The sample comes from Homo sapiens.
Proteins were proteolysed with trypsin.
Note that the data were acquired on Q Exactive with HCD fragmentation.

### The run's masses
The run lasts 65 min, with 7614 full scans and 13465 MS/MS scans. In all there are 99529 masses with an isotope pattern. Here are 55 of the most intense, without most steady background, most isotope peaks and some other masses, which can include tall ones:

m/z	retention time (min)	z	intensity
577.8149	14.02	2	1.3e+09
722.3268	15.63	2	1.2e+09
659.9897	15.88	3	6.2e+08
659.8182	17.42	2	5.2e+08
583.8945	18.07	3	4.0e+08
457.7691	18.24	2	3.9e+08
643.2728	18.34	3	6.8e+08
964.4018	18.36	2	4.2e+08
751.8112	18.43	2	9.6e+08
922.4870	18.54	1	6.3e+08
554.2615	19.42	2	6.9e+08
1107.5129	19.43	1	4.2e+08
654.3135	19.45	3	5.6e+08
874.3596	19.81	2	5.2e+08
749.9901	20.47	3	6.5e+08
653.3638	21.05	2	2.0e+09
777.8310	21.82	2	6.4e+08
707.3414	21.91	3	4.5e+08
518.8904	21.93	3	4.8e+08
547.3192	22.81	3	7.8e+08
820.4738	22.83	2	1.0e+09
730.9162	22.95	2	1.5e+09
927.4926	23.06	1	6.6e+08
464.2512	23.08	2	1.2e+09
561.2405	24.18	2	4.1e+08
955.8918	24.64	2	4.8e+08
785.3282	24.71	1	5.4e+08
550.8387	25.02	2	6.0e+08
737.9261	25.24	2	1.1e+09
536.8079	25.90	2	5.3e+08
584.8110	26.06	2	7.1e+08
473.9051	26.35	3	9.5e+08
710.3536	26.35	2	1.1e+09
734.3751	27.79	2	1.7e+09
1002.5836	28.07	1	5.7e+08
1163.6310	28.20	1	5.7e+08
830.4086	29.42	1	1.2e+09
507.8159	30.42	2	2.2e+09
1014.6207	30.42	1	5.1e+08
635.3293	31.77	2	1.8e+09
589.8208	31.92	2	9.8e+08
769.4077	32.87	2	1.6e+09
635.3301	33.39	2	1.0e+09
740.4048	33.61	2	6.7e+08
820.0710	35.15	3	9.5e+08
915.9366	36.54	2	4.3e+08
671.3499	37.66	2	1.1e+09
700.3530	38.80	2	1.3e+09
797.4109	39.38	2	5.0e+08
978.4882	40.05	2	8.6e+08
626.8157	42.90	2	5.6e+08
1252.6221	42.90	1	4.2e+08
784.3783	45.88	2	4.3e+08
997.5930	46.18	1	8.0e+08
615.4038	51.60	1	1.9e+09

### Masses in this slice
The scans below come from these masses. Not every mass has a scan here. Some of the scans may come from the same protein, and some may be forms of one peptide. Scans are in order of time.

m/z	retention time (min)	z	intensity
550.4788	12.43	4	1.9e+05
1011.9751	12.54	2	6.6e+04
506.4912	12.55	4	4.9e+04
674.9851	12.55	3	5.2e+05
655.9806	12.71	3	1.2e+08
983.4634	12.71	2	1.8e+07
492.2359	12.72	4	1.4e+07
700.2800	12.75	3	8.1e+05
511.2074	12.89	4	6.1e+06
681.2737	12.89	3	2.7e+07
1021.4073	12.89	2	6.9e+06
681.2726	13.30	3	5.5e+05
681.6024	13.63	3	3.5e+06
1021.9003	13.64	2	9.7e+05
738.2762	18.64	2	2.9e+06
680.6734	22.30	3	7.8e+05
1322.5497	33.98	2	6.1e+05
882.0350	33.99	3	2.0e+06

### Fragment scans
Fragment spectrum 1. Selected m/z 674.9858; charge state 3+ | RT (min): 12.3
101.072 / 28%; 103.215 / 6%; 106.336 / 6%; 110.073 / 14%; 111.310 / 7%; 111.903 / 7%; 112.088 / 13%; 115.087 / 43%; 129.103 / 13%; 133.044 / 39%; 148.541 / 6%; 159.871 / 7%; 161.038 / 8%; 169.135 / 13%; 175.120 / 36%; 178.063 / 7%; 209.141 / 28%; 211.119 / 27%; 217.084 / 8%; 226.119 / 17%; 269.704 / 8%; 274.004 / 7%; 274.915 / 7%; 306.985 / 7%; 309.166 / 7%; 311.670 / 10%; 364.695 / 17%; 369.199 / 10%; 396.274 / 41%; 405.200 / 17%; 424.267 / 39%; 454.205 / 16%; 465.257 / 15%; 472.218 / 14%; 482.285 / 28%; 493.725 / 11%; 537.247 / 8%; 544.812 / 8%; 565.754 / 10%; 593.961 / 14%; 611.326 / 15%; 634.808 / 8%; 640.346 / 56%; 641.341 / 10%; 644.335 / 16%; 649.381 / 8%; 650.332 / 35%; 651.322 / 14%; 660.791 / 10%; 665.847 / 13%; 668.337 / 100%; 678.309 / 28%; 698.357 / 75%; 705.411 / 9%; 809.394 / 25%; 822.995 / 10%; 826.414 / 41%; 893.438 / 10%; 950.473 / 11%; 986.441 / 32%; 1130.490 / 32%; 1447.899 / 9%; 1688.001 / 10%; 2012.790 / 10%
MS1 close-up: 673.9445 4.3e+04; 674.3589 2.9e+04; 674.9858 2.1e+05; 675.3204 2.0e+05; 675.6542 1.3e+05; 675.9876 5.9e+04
Proposed peptides:
1. EDARPVPQGSC(cam)QSELH(cam)R | good
Labelled peaks:
101.072 / 28% <Q immonium>; 103.215 / 6% <none>; 106.336 / 6% <none>; 110.073 / 14% <H immonium>; 111.310 / 7% <none>; 111.903 / 7% <none>; 112.088 / 13% <R-NH3 immonium>; 115.087 / 43% <none>; 129.103 / 13% <none>; 133.044 / 39% <C(cam) immonium>; 148.541 / 6% <none>; 159.871 / 7% <none>; 161.038 / 8% <none>; 169.135 / 13% <none>; 175.120 / 36% <y1>; 178.063 / 7% <none>; 209.141 / 28% <none>; 211.119 / 27% <none>; 217.084 / 8% <a2>; 226.119 / 17% <internal PQ>; 269.704 / 8% <none>; 274.004 / 7% <none>; 274.915 / 7% <none>; 306.985 / 7% <none>; 309.166 / 7% <none>; 311.670 / 10% <none>; 364.695 / 17% <none>; 369.199 / 10% <y2>; 396.274 / 41% <none>; 405.200 / 17% <y6-NH3(2+)>; 424.267 / 39% <internal ARPV>; 454.205 / 16% <b4-H2O>; 465.257 / 15% <y3-NH3>; 472.218 / 14% <b4>; 482.285 / 28% <y3>; 493.725 / 11% <y7(2+)>; 537.247 / 8% <y8(2+)>; 544.812 / 8% <none>; 565.754 / 10% <y9(2+)>; 593.961 / 14% <none>; 611.326 / 15% <y4>; 634.808 / 8% <none>; 640.346 / 56% <none>; 641.341 / 10% <none>; 644.335 / 16% <none>; 649.381 / 8% <none>; 650.332 / 35% <b6-H2O>; 651.322 / 14% <b6-NH3>; 660.791 / 10% <none>; 665.847 / 13% <none>; 668.337 / 100% <b6>; 678.309 / 28% <y11(2+)>; 698.357 / 75% <y5>; 705.411 / 9% <none>; 809.394 / 25% <y6-NH3>; 822.995 / 10% <none>; 826.414 / 41% <y6>; 893.438 / 10% <b8>; 950.473 / 11% <b9>; 986.441 / 32% <y7>; 1130.490 / 32% <y9>; 1447.899 / 9% <none>; 1688.001 / 10% <none>; 2012.790 / 10% <none>

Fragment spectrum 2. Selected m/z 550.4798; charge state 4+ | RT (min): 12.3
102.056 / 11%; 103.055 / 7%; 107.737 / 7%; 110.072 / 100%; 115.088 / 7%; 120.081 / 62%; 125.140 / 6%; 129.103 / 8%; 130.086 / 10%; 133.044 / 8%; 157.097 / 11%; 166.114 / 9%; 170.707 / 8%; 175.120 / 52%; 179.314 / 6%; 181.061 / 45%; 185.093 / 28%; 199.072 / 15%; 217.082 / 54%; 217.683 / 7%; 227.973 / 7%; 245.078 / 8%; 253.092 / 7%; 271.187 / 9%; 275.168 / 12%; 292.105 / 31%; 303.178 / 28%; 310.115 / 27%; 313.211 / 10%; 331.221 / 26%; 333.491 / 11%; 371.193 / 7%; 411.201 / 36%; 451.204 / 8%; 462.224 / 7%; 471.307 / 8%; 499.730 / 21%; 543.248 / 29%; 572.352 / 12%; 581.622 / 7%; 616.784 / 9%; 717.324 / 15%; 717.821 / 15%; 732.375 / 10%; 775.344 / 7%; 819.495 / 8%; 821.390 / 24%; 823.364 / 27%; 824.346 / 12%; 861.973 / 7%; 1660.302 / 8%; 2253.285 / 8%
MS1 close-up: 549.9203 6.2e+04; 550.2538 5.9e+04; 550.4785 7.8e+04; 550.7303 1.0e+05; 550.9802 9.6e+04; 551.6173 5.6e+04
Proposed peptides:
1. DEGDHPN(deam)NSFSPC(cam)SAHDRR | fair
2. DEGDHPNN(deam)SFSPC(cam)SAHDRR | speculative
Labelled peaks (best match):
102.056 / 11% <E immonium>; 103.055 / 7% <none>; 107.737 / 7% <none>; 110.072 / 100% <H immonium>; 115.088 / 7% <none>; 120.081 / 62% <F immonium>; 125.140 / 6% <none>; 129.103 / 8% <none>; 130.086 / 10% <none>; 133.044 / 8% <C(cam) immonium>; 157.097 / 11% <internal SP-CO>; 166.114 / 9% <y2(2+)>; 170.707 / 8% <none>; 175.120 / 52% <y1>; 179.314 / 6% <none>; 181.061 / 45% <none>; 185.093 / 28% <internal SP>; 199.072 / 15% <none>; 217.082 / 54% <a2>; 217.683 / 7% <none>; 227.973 / 7% <none>; 245.078 / 8% <b2>; 253.092 / 7% <internal DH>; 271.187 / 9% <none>; 275.168 / 12% <none>; 292.105 / 31% <none>; 303.178 / 28% <none>; 310.115 / 27% <internal GDH>; 313.211 / 10% <y2-H2O>; 331.221 / 26% <y2>; 333.491 / 11% <y8(3+)>; 371.193 / 7% <y6(2+)>; 411.201 / 36% <none>; 451.204 / 8% <y7(2+)>; 462.224 / 7% <none>; 471.307 / 8% <none>; 499.730 / 21% <y8(2+)>; 543.248 / 29% <y9(2+)>; 572.352 / 12% <none>; 581.622 / 7% <none>; 616.784 / 9% <y10(2+)>; 717.324 / 15% <y12(2+)>; 717.821 / 15% <y12(2+)+i>; 732.375 / 10% <none>; 775.344 / 7% <none>; 819.495 / 8% <none>; 821.390 / 24% <none>; 823.364 / 27% <y14(2+)>; 824.346 / 12% <none>; 861.973 / 7% <none>; 1660.302 / 8% <none>; 2253.285 / 8% <none>

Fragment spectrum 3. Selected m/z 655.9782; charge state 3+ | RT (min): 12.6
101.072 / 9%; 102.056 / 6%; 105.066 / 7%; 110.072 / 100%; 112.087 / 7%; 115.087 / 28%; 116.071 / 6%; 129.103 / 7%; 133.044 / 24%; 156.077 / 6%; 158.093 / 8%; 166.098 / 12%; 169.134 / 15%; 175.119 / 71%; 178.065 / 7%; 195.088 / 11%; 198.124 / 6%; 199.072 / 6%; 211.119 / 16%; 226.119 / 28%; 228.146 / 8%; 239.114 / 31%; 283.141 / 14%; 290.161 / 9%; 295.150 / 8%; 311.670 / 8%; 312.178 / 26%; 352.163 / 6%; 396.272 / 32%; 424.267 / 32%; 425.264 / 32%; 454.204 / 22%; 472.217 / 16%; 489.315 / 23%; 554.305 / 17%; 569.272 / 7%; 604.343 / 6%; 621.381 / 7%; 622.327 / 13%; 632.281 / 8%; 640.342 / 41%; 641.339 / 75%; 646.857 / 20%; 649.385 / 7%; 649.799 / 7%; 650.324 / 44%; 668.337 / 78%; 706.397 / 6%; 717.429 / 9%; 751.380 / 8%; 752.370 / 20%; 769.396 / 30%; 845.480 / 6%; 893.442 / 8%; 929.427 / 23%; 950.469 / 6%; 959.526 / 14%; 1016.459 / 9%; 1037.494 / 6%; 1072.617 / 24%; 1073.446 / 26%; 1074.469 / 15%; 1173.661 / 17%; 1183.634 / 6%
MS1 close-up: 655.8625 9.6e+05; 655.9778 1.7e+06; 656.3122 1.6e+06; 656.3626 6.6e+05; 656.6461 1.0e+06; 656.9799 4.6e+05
Against scan 1, this peptide measures about 57.02 Da lighter. Recurring here: scan 1's b4, b6, b8, b9 and y1. Moved by the same mass: that scan's y2 to 312.178, y3 to 425.264, y4 to 554.305, y5 to 641.339, y6 to 769.396.
Proposed peptides:
1. EDARPVPQGSC(cam)QSELHR | firm
Labelled peaks:
101.072 / 9% <Q immonium>; 102.056 / 6% <a1>; 105.066 / 7% <none>; 110.072 / 100% <H immonium>; 112.087 / 7% <R-NH3 immonium>; 115.087 / 28% <none>; 116.071 / 6% <none>; 129.103 / 7% <none>; 133.044 / 24% <C(cam) immonium>; 156.077 / 6% <none>; 158.093 / 8% <y1-NH3>; 166.098 / 12% <none>; 169.134 / 15% <none>; 175.119 / 71% <y1>; 178.065 / 7% <none>; 195.088 / 11% <none>; 198.124 / 6% <internal PQ-CO>; 199.072 / 6% <none>; 211.119 / 16% <none>; 226.119 / 28% <internal PQ>; 228.146 / 8% <internal AR>; 239.114 / 31% <none>; 283.141 / 14% <internal PQG>; 290.161 / 9% <none>; 295.150 / 8% <y2-NH3>; 311.670 / 8% <none>; 312.178 / 26% <y2>; 352.163 / 6% <none>; 396.272 / 32% <none>; 424.267 / 32% <internal ARPV>; 425.264 / 32% <y3>; 454.204 / 22% <b4-H2O>; 472.217 / 16% <b4>; 489.315 / 23% <none>; 554.305 / 17% <y4>; 569.272 / 7% <b5>; 604.343 / 6% <none>; 621.381 / 7% <none>; 622.327 / 13% <none>; 632.281 / 8% <none>; 640.342 / 41% <a6>; 641.339 / 75% <y5>; 646.857 / 20% <none>; 649.385 / 7% <none>; 649.799 / 7% <y11(2+)>; 650.324 / 44% <b6-H2O>; 668.337 / 78% <b6>; 706.397 / 6% <none>; 717.429 / 9% <none>; 751.380 / 8% <y6-H2O>; 752.370 / 20% <y6-NH3>; 769.396 / 30% <y6>; 845.480 / 6% <none>; 893.442 / 8% <b8>; 929.427 / 23% <y7>; 950.469 / 6% <b9>; 959.526 / 14% <none>; 1016.459 / 9% <y8>; 1037.494 / 6% <b10>; 1072.617 / 24% <none>; 1073.446 / 26% <none>; 1074.469 / 15% <none>; 1173.661 / 17% <none>; 1183.634 / 6% <none>

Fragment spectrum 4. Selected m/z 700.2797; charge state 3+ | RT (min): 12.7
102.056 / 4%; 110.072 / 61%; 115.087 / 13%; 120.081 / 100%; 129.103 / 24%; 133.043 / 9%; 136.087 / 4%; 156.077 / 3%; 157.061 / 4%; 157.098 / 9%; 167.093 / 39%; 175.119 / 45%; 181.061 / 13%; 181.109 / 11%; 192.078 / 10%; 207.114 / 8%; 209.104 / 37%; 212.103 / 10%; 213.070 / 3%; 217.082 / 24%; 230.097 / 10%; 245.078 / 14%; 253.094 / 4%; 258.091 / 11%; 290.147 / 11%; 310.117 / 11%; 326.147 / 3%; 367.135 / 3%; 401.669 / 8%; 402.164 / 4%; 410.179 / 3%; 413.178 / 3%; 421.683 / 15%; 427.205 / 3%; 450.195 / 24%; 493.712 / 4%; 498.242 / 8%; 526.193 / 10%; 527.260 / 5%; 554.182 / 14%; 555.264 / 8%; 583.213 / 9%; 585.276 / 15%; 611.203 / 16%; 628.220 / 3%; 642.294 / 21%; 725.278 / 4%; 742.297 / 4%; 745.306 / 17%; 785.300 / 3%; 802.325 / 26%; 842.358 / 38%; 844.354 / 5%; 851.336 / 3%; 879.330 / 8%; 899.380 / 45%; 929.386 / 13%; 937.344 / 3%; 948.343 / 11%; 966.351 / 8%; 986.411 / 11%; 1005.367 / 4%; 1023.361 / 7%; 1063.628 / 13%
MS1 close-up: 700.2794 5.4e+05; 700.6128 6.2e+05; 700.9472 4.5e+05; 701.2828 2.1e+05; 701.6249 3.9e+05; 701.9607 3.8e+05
Proposed peptides: unassigned

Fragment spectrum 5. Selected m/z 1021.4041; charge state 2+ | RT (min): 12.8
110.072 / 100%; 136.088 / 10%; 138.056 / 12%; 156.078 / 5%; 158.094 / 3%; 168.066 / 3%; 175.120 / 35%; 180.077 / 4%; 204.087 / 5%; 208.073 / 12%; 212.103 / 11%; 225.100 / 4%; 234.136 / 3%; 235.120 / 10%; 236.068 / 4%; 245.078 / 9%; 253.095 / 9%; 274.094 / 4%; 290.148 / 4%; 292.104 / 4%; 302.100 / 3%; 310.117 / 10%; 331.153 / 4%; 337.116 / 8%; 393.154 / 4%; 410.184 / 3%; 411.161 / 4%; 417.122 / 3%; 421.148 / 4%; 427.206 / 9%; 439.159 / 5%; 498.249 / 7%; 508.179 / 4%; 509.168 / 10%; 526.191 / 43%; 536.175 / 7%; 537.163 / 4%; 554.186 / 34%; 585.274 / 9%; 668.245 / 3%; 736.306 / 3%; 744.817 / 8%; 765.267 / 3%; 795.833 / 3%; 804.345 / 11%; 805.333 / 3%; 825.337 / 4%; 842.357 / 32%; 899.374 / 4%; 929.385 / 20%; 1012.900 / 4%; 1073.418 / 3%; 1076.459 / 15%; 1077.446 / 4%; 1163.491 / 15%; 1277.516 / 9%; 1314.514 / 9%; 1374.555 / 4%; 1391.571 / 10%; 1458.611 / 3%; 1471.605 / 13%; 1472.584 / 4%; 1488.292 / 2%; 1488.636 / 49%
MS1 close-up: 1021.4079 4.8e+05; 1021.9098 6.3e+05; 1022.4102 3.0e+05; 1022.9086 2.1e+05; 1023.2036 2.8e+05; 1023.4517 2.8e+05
Proposed peptides:
1. DEGDHPNNSFSPC(cam)SAHDR | firm
Labelled peaks:
110.072 / 100% <H immonium>; 136.088 / 10% <none>; 138.056 / 12% <none>; 156.078 / 5% <none>; 158.094 / 3% <y1-NH3>; 168.066 / 3% <none>; 175.120 / 35% <y1>; 180.077 / 4% <none>; 204.087 / 5% <none>; 208.073 / 12% <none>; 212.103 / 11% <internal PN>; 225.100 / 4% <internal DH-CO>; 234.136 / 3% <none>; 235.120 / 10% <internal HP>; 236.068 / 4% <none>; 245.078 / 9% <b2>; 253.095 / 9% <internal DH>; 274.094 / 4% <none>; 290.148 / 4% <y2>; 292.104 / 4% <none>; 302.100 / 3% <b3>; 310.117 / 10% <internal GDH>; 331.153 / 4% <none>; 337.116 / 8% <none>; 393.154 / 4% <none>; 410.184 / 3% <y3-NH3>; 411.161 / 4% <internal SAHD>; 417.122 / 3% <b4>; 421.148 / 4% <none>; 427.206 / 9% <y3>; 439.159 / 5% <internal EGDH>; 498.249 / 7% <y4>; 508.179 / 4% <none>; 509.168 / 10% <none>; 526.191 / 43% <a5>; 536.175 / 7% <b5-H2O>; 537.163 / 4% <none>; 554.186 / 34% <b5>; 585.274 / 9% <y5>; 668.245 / 3% <internal PC(cam)SAHD>; 736.306 / 3% <y13-NH3(2+)>; 744.817 / 8% <y13(2+)>; 765.267 / 3% <b7>; 795.833 / 3% <none>; 804.345 / 11% <y14-H2O(2+)>; 805.333 / 3% <none>; 825.337 / 4% <y7-NH3>; 842.357 / 32% <y7>; 899.374 / 4% <y16(2+)>; 929.385 / 20% <y8>; 1012.900 / 4% <parent-NH3(2+)>; 1073.418 / 3% <none>; 1076.459 / 15% <y9>; 1077.446 / 4% <none>; 1163.491 / 15% <y10>; 1277.516 / 9% <y11>; 1314.514 / 9% <none>; 1374.555 / 4% <y12-NH3>; 1391.571 / 10% <y12>; 1458.611 / 3% <none>; 1471.605 / 13% <y13-NH3>; 1472.584 / 4% <none>; 1488.292 / 2% <none>; 1488.636 / 49% <y13>

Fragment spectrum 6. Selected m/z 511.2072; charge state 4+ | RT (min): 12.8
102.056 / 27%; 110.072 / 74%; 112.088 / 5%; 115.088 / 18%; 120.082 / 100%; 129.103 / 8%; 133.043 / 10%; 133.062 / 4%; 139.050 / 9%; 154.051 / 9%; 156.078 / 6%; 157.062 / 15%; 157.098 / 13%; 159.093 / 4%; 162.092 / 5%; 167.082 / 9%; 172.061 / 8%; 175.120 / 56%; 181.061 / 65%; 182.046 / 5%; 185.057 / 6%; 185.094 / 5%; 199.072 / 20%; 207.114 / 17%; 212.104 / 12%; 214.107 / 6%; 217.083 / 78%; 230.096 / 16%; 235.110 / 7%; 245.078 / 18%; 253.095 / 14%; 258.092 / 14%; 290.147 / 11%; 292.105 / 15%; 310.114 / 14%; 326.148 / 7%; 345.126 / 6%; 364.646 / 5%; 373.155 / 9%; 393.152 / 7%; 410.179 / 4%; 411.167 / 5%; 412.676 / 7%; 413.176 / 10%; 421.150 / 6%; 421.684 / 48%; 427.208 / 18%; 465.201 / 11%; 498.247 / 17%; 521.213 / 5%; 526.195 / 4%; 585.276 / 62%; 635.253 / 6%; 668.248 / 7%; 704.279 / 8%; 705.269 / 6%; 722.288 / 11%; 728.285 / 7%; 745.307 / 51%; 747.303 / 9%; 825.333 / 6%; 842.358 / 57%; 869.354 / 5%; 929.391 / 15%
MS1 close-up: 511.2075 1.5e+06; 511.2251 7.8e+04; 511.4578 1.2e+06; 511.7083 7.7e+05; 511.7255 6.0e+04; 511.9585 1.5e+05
Same neutral mass as scan 5, in a different charge state and at about the same time. Recurring here: that scan's b2, y1, y2, y3, y4, y5, y7 and y8.
Proposed peptides:
1. DEGDHPNNSFSPC(cam)SAHDR | firm
Labelled peaks:
102.056 / 27% <E immonium>; 110.072 / 74% <H immonium>; 112.088 / 5% <R-NH3 immonium>; 115.088 / 18% <none>; 120.082 / 100% <F immonium>; 129.103 / 8% <none>; 133.043 / 10% <C(cam) immonium>; 133.062 / 4% <none>; 139.050 / 9% <none>; 154.051 / 9% <none>; 156.078 / 6% <none>; 157.062 / 15% <none>; 157.098 / 13% <internal SP-CO>; 159.093 / 4% <none>; 162.092 / 5% <none>; 167.082 / 9% <internal SP-H2O>; 172.061 / 8% <none>; 175.120 / 56% <y1>; 181.061 / 65% <none>; 182.046 / 5% <none>; 185.057 / 6% <none>; 185.094 / 5% <internal SP>; 199.072 / 20% <none>; 207.114 / 17% <internal SF-CO>; 212.104 / 12% <internal PN>; 214.107 / 6% <y3(2+)>; 217.083 / 78% <a2>; 230.096 / 16% <internal PC(cam)-CO>; 235.110 / 7% <internal SF>; 245.078 / 18% <b2>; 253.095 / 14% <internal DH>; 258.092 / 14% <internal PC(cam)>; 290.147 / 11% <y2>; 292.105 / 15% <none>; 310.114 / 14% <internal GDH>; 326.148 / 7% <internal PNN>; 345.126 / 6% <internal SPC(cam)>; 364.646 / 5% <y6-NH3(2+)>; 373.155 / 9% <y6(2+)>; 393.152 / 7% <none>; 410.179 / 4% <y3-NH3>; 411.167 / 5% <internal SAHD>; 412.676 / 7% <y7-H2O(2+)>; 413.176 / 10% <internal PNNS>; 421.150 / 6% <none>; 421.684 / 48% <y7(2+)>; 427.208 / 18% <y3>; 465.201 / 11% <y8(2+)>; 498.247 / 17% <y4>; 521.213 / 5% <none>; 526.195 / 4% <none>; 585.276 / 62% <y5>; 635.253 / 6% <none>; 668.248 / 7% <internal PC(cam)SAHD>; 704.279 / 8% <none>; 705.269 / 6% <none>; 722.288 / 11% <none>; 728.285 / 7% <y6-NH3>; 745.307 / 51% <y6>; 747.303 / 9% <none>; 825.333 / 6% <y7-NH3>; 842.358 / 57% <y7>; 869.354 / 5% <none>; 929.391 / 15% <y8>

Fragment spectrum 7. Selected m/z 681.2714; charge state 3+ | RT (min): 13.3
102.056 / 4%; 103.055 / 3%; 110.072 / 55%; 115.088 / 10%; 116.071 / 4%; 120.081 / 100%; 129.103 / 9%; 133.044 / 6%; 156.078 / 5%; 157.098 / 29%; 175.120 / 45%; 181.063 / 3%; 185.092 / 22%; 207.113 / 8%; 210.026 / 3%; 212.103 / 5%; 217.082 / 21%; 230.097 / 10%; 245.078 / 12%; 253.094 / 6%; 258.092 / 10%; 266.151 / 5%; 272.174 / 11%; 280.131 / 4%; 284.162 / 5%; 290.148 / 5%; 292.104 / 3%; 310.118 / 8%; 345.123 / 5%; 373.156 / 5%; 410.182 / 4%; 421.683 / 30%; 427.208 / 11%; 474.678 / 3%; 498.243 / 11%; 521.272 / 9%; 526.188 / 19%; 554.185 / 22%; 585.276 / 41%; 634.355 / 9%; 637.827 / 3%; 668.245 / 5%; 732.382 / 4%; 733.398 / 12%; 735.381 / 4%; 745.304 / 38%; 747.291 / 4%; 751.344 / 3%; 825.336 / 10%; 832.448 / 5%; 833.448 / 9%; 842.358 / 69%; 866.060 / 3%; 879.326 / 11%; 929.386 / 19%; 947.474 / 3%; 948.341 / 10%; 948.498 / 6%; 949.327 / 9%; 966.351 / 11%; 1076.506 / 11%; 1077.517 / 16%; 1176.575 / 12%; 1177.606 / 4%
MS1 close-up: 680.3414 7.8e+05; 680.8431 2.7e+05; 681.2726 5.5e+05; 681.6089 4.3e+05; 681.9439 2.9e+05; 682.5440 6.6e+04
The same neutral mass as scan 5, in a different charge state. The peaks in common include that scan's b5, y1, y2, y3, y4, y5, y7 and y8.
Proposed peptides:
1. DEGDHPNNSFSPC(cam)SAHDR | firm
Labelled peaks:
102.056 / 4% <E immonium>; 103.055 / 3% <none>; 110.072 / 55% <H immonium>; 115.088 / 10% <none>; 116.071 / 4% <none>; 120.081 / 100% <F immonium>; 129.103 / 9% <none>; 133.044 / 6% <C(cam) immonium>; 156.078 / 5% <none>; 157.098 / 29% <internal SP-CO>; 175.120 / 45% <y1>; 181.063 / 3% <none>; 185.092 / 22% <internal SP>; 207.113 / 8% <none>; 210.026 / 3% <none>; 212.103 / 5% <internal PN>; 217.082 / 21% <a2>; 230.097 / 10% <internal PC(cam)-CO>; 245.078 / 12% <b2>; 253.094 / 6% <internal DH>; 258.092 / 10% <internal PC(cam)>; 266.151 / 5% <none>; 272.174 / 11% <none>; 280.131 / 4% <none>; 284.162 / 5% <none>; 290.148 / 5% <y2>; 292.104 / 3% <none>; 310.118 / 8% <internal GDH>; 345.123 / 5% <internal SPC(cam)>; 373.156 / 5% <y6(2+)>; 410.182 / 4% <y3-NH3>; 421.683 / 30% <y7(2+)>; 427.208 / 11% <y3>; 474.678 / 3% <b9-H2O(2+)>; 498.243 / 11% <y4>; 521.272 / 9% <none>; 526.188 / 19% <a5>; 554.185 / 22% <b5>; 585.276 / 41% <y5>; 634.355 / 9% <none>; 637.827 / 3% <none>; 668.245 / 5% <internal PC(cam)SAHD>; 732.382 / 4% <none>; 733.398 / 12% <none>; 735.381 / 4% <none>; 745.304 / 38% <y6>; 747.291 / 4% <none>; 751.344 / 3% <none>; 825.336 / 10% <y7-NH3>; 832.448 / 5% <none>; 833.448 / 9% <none>; 842.358 / 69% <y7>; 866.060 / 3% <none>; 879.326 / 11% <b8>; 929.386 / 19% <y8>; 947.474 / 3% <none>; 948.341 / 10% <b9-H2O>; 948.498 / 6% <none>; 949.327 / 9% <b9-NH3>; 966.351 / 11% <b9>; 1076.506 / 11% <none>; 1077.517 / 16% <none>; 1176.575 / 12% <none>; 1177.606 / 4% <none>

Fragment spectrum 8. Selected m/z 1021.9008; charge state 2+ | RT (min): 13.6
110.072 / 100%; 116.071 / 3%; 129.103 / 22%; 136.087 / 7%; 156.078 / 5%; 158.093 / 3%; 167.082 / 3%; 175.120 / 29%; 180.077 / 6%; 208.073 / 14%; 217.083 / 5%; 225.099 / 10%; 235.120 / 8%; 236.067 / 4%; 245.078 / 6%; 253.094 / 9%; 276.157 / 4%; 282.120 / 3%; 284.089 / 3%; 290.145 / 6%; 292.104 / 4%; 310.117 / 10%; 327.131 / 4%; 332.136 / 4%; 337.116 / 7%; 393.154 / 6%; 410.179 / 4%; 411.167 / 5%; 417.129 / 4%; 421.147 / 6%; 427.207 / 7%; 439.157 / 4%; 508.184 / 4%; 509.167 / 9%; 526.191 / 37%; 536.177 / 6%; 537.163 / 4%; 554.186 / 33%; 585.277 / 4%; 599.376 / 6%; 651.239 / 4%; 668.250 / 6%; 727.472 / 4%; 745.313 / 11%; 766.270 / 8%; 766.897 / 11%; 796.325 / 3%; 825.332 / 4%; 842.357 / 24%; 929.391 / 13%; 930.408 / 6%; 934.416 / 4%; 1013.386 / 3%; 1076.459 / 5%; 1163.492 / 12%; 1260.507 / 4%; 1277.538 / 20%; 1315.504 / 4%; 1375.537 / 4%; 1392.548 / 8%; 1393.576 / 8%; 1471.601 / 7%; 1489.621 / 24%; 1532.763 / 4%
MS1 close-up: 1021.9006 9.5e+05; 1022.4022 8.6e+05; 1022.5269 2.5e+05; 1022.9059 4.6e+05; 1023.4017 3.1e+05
Relative to scan 6, the neutral mass is about 0.99 Da heavier. Recurring here: that scan's b2, y1, y2, y3, y5, y6, y7 and y8.
Proposed peptides:
1. DEGDHPN(deam)NSFSPC(cam)SAHDR | firm
Labelled peaks:
110.072 / 100% <H immonium>; 116.071 / 3% <none>; 129.103 / 22% <none>; 136.087 / 7% <none>; 156.078 / 5% <none>; 158.093 / 3% <y1-NH3>; 167.082 / 3% <none>; 175.120 / 29% <y1>; 180.077 / 6% <none>; 208.073 / 14% <none>; 217.083 / 5% <a2>; 225.099 / 10% <internal DH-CO>; 235.120 / 8% <internal HP>; 236.067 / 4% <none>; 245.078 / 6% <b2>; 253.094 / 9% <internal DH>; 276.157 / 4% <none>; 282.120 / 3% <none>; 284.089 / 3% <b3-H2O>; 290.145 / 6% <y2>; 292.104 / 4% <none>; 310.117 / 10% <internal GDH>; 327.131 / 4% <internal PN(deam)N>; 332.136 / 4% <none>; 337.116 / 7% <none>; 393.154 / 6% <none>; 410.179 / 4% <y3-NH3>; 411.167 / 5% <internal SAHD>; 417.129 / 4% <b4>; 421.147 / 6% <none>; 427.207 / 7% <y3>; 439.157 / 4% <internal EGDH>; 508.184 / 4% <none>; 509.167 / 9% <none>; 526.191 / 37% <a5>; 536.177 / 6% <b5-H2O>; 537.163 / 4% <none>; 554.186 / 33% <b5>; 585.277 / 4% <y5>; 599.376 / 6% <none>; 651.239 / 4% <b6>; 668.250 / 6% <internal PC(cam)SAHD>; 727.472 / 4% <none>; 745.313 / 11% <y6>; 766.270 / 8% <b7>; 766.897 / 11% <none>; 796.325 / 3% <none>; 825.332 / 4% <y7-NH3>; 842.357 / 24% <y7>; 929.391 / 13% <y8>; 930.408 / 6% <none>; 934.416 / 4% <none>; 1013.386 / 3% <parent-NH3(2+)>; 1076.459 / 5% <y9>; 1163.492 / 12% <y10>; 1260.507 / 4% <y11-NH3>; 1277.538 / 20% <y11>; 1315.504 / 4% <none>; 1375.537 / 4% <y12-NH3>; 1392.548 / 8% <y12>; 1393.576 / 8% <none>; 1471.601 / 7% <y13-H2O>; 1489.621 / 24% <y13>; 1532.763 / 4% <none>

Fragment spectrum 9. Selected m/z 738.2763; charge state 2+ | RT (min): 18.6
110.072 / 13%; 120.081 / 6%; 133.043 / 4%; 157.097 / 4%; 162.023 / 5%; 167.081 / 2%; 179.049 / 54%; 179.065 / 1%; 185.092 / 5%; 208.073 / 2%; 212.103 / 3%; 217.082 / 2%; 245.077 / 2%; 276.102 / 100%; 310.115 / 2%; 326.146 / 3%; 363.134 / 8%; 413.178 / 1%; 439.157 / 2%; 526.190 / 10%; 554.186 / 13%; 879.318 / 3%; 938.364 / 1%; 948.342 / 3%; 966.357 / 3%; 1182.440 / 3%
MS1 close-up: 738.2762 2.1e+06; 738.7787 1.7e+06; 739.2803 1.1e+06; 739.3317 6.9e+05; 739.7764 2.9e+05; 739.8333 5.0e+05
Relative to scan 7, this peptide measures about 566.25 Da lighter. Recurring here: scan 7's b2, b5, b8 and b9. Moved by the same mass: scan 7's y6 to 179.049 (y1 here), y7 to 276.102 (y2 here), y8 to 363.134 (y3 here).
Proposed peptides:
1. DEGDHPNNSFSPC(cam) | firm
Labelled peaks:
110.072 / 13% <H immonium>; 120.081 / 6% <F immonium>; 133.043 / 4% <C(cam) immonium>; 157.097 / 4% <internal SP-CO>; 162.023 / 5% <none>; 167.081 / 2% <internal SP-H2O>; 179.049 / 54% <y1>; 179.065 / 1% <none>; 185.092 / 5% <internal SP>; 208.073 / 2% <none>; 212.103 / 3% <internal PN>; 217.082 / 2% <a2>; 245.077 / 2% <b2>; 276.102 / 100% <y2>; 310.115 / 2% <internal GDH>; 326.146 / 3% <internal PNN>; 363.134 / 8% <y3>; 413.178 / 1% <internal PNNS>; 439.157 / 2% <internal EGDH>; 526.190 / 10% <a5>; 554.186 / 13% <b5>; 879.318 / 3% <b8>; 938.364 / 1% <a9>; 948.342 / 3% <b9-H2O>; 966.357 / 3% <b9>; 1182.440 / 3% <b11-H2O>

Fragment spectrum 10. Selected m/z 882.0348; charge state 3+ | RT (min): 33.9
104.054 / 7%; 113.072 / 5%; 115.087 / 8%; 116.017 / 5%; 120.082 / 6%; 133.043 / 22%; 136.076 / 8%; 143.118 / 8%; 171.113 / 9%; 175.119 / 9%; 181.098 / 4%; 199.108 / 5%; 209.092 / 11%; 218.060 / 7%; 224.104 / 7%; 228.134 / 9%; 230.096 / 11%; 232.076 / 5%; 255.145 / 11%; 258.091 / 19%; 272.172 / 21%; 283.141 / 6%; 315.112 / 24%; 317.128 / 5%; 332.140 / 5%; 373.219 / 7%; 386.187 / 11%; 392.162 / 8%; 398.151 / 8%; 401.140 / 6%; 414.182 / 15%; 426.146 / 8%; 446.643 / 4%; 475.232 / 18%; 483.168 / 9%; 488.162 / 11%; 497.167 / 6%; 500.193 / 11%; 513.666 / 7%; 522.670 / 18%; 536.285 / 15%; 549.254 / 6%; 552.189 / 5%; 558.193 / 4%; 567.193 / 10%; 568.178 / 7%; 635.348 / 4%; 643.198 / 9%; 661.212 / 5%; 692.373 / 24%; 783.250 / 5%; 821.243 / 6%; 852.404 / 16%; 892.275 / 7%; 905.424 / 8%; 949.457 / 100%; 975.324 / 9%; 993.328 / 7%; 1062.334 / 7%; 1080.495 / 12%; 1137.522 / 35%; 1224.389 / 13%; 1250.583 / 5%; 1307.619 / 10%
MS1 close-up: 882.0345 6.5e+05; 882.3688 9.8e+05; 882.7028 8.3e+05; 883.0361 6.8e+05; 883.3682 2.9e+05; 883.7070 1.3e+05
Proposed peptides:
1. EPGC(cam)GC(cam)C(cam)ATC(cam)ALGLGMPC(cam)GVYTPR | firm
Labelled peaks:
104.054 / 7% <M immonium>; 113.072 / 5% <none>; 115.087 / 8% <none>; 116.017 / 5% <none>; 120.082 / 6% <none>; 133.043 / 22% <C(cam) immonium>; 136.076 / 8% <Y immonium>; 143.118 / 8% <internal LG-CO>; 171.113 / 9% <internal LG>; 175.119 / 9% <y1>; 181.098 / 4% <none>; 199.108 / 5% <a2>; 209.092 / 11% <b2-H2O>; 218.060 / 7% <internal GC(cam)>; 224.104 / 7% <none>; 228.134 / 9% <internal GLG>; 230.096 / 11% <internal PC(cam)-CO>; 232.076 / 5% <internal C(cam)A>; 255.145 / 11% <y2-NH3>; 258.091 / 19% <internal PC(cam)>; 272.172 / 21% <y2>; 283.141 / 6% <none>; 315.112 / 24% <internal PGC(cam)>; 317.128 / 5% <internal C(cam)GV>; 332.140 / 5% <none>; 373.219 / 7% <y3>; 386.187 / 11% <none>; 392.162 / 8% <none>; 398.151 / 8% <none>; 401.140 / 6% <none>; 414.182 / 15% <internal PC(cam)GV>; 426.146 / 8% <b4-H2O>; 446.643 / 4% <none>; 475.232 / 18% <y8(2+)>; 483.168 / 9% <b5-H2O>; 488.162 / 11% <none>; 497.167 / 6% <none>; 500.193 / 11% <none>; 513.666 / 7% <none>; 522.670 / 18% <none>; 536.285 / 15% <y4>; 549.254 / 6% <none>; 552.189 / 5% <none>; 558.193 / 4% <none>; 567.193 / 10% <none>; 568.178 / 7% <none>; 635.348 / 4% <y5>; 643.198 / 9% <b6-H2O>; 661.212 / 5% <b6>; 692.373 / 24% <y6>; 783.250 / 5% <none>; 821.243 / 6% <b7>; 852.404 / 16% <y7>; 892.275 / 7% <b8>; 905.424 / 8% <none>; 949.457 / 100% <y8>; 975.324 / 9% <b9-H2O>; 993.328 / 7% <b9>; 1062.334 / 7% <none>; 1080.495 / 12% <y9>; 1137.522 / 35% <y10>; 1224.389 / 13% <b11>; 1250.583 / 5% <none>; 1307.619 / 10% <y12>

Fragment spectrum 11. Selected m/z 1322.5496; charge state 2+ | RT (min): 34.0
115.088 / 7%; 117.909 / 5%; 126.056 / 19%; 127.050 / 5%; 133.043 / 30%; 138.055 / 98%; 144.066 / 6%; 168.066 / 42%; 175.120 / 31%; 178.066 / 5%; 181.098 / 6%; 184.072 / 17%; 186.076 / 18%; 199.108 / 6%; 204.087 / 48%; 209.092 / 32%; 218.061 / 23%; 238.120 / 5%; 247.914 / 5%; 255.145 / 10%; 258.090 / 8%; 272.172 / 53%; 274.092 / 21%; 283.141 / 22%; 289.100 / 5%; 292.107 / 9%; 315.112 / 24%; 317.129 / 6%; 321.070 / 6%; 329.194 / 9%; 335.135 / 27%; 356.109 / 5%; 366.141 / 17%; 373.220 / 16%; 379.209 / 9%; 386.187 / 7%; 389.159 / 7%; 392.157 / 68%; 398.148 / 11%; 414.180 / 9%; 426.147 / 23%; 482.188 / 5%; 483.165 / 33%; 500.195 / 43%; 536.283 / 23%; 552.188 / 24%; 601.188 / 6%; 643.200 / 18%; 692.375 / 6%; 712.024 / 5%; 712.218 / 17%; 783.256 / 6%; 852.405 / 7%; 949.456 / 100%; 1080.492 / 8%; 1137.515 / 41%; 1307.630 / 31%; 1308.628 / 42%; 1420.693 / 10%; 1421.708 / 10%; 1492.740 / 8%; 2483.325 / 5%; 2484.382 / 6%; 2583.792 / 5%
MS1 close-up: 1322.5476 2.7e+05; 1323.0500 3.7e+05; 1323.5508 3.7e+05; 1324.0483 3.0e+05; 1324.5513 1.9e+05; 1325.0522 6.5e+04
Same neutral mass as scan 10, in a different charge state and at about the same time. Recurring here: that scan's y3, y4, y6, y7, y8, y9, y10 and y12.
Proposed peptides:
1. EPGC(cam)GC(cam)C(cam)ATC(cam)ALGLGMPC(cam)GVYTPR | good
Labelled peaks:
115.088 / 7% <none>; 117.909 / 5% <none>; 126.056 / 19% <none>; 127.050 / 5% <none>; 133.043 / 30% <C(cam) immonium>; 138.055 / 98% <none>; 144.066 / 6% <none>; 168.066 / 42% <none>; 175.120 / 31% <y1>; 178.066 / 5% <none>; 181.098 / 6% <none>; 184.072 / 17% <none>; 186.076 / 18% <none>; 199.108 / 6% <a2>; 204.087 / 48% <none>; 209.092 / 32% <b2-H2O>; 218.061 / 23% <none>; 238.120 / 5% <none>; 247.914 / 5% <none>; 255.145 / 10% <y2-NH3>; 258.090 / 8% <none>; 272.172 / 53% <y2>; 274.092 / 21% <none>; 283.141 / 22% <none>; 289.100 / 5% <none>; 292.107 / 9% <none>; 315.112 / 24% <internal PGC(cam)>; 317.129 / 6% <internal C(cam)GV>; 321.070 / 6% <none>; 329.194 / 9% <none>; 335.135 / 27% <none>; 356.109 / 5% <none>; 366.141 / 17% <none>; 373.220 / 16% <y3>; 379.209 / 9% <none>; 386.187 / 7% <none>; 389.159 / 7% <none>; 392.157 / 68% <none>; 398.148 / 11% <none>; 414.180 / 9% <internal PC(cam)GV>; 426.147 / 23% <b4-H2O>; 482.188 / 5% <none>; 483.165 / 33% <b5-H2O>; 500.195 / 43% <none>; 536.283 / 23% <y4>; 552.188 / 24% <none>; 601.188 / 6% <none>; 643.200 / 18% <b6-H2O>; 692.375 / 6% <y6>; 712.024 / 5% <none>; 712.218 / 17% <none>; 783.256 / 6% <none>; 852.405 / 7% <y7>; 949.456 / 100% <y8>; 1080.492 / 8% <y9>; 1137.515 / 41% <y10>; 1307.630 / 31% <y12>; 1308.628 / 42% <y12+i>; 1420.693 / 10% <y13>; 1421.708 / 10% <y13+i>; 1492.740 / 8% <none>; 2483.325 / 5% <none>; 2484.382 / 6% <none>; 2583.792 / 5% <none>

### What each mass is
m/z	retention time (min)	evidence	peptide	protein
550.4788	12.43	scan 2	DEGDHPN(deam)NSFSPC(cam)SAHDRR (uncertain)	IGFBP4
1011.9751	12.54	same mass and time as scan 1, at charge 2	EDARPVPQGSC(cam)QSELH(cam)R	IGFBP4
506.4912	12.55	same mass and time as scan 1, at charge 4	EDARPVPQGSC(cam)QSELH(cam)R	IGFBP4
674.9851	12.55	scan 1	EDARPVPQGSC(cam)QSELH(cam)R	IGFBP4
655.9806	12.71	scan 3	EDARPVPQGSC(cam)QSELHR	IGFBP4
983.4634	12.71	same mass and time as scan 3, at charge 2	EDARPVPQGSC(cam)QSELHR	IGFBP4
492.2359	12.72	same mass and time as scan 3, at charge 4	EDARPVPQGSC(cam)QSELHR	IGFBP4
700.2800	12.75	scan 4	unassigned	-
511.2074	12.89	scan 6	DEGDHPNNSFSPC(cam)SAHDR	IGFBP4
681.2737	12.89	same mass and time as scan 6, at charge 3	DEGDHPNNSFSPC(cam)SAHDR	IGFBP4
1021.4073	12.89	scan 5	DEGDHPNNSFSPC(cam)SAHDR	IGFBP4
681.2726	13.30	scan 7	DEGDHPNNSFSPC(cam)SAHDR	IGFBP4
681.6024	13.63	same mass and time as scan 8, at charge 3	DEGDHPN(deam)NSFSPC(cam)SAHDR	IGFBP4
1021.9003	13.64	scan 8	DEGDHPN(deam)NSFSPC(cam)SAHDR	IGFBP4
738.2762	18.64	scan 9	DEGDHPNNSFSPC(cam)	IGFBP4
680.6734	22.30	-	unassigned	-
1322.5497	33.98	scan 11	EPGC(cam)GC(cam)C(cam)ATC(cam)ALGLGMPC(cam)GVYTPR	IGFBP4
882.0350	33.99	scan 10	EPGC(cam)GC(cam)C(cam)ATC(cam)ALGLGMPC(cam)GVYTPR	IGFBP4

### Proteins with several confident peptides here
- Scans 1, 2, 3, 5, 6, 7, 8, 9, 10 and 11: 5 peptides of Insulin-like growth factor-binding protein 4 (IGFBP4, P22692). These scans cover residues 50-73, 119-137 and 164-180 of its 258 residues.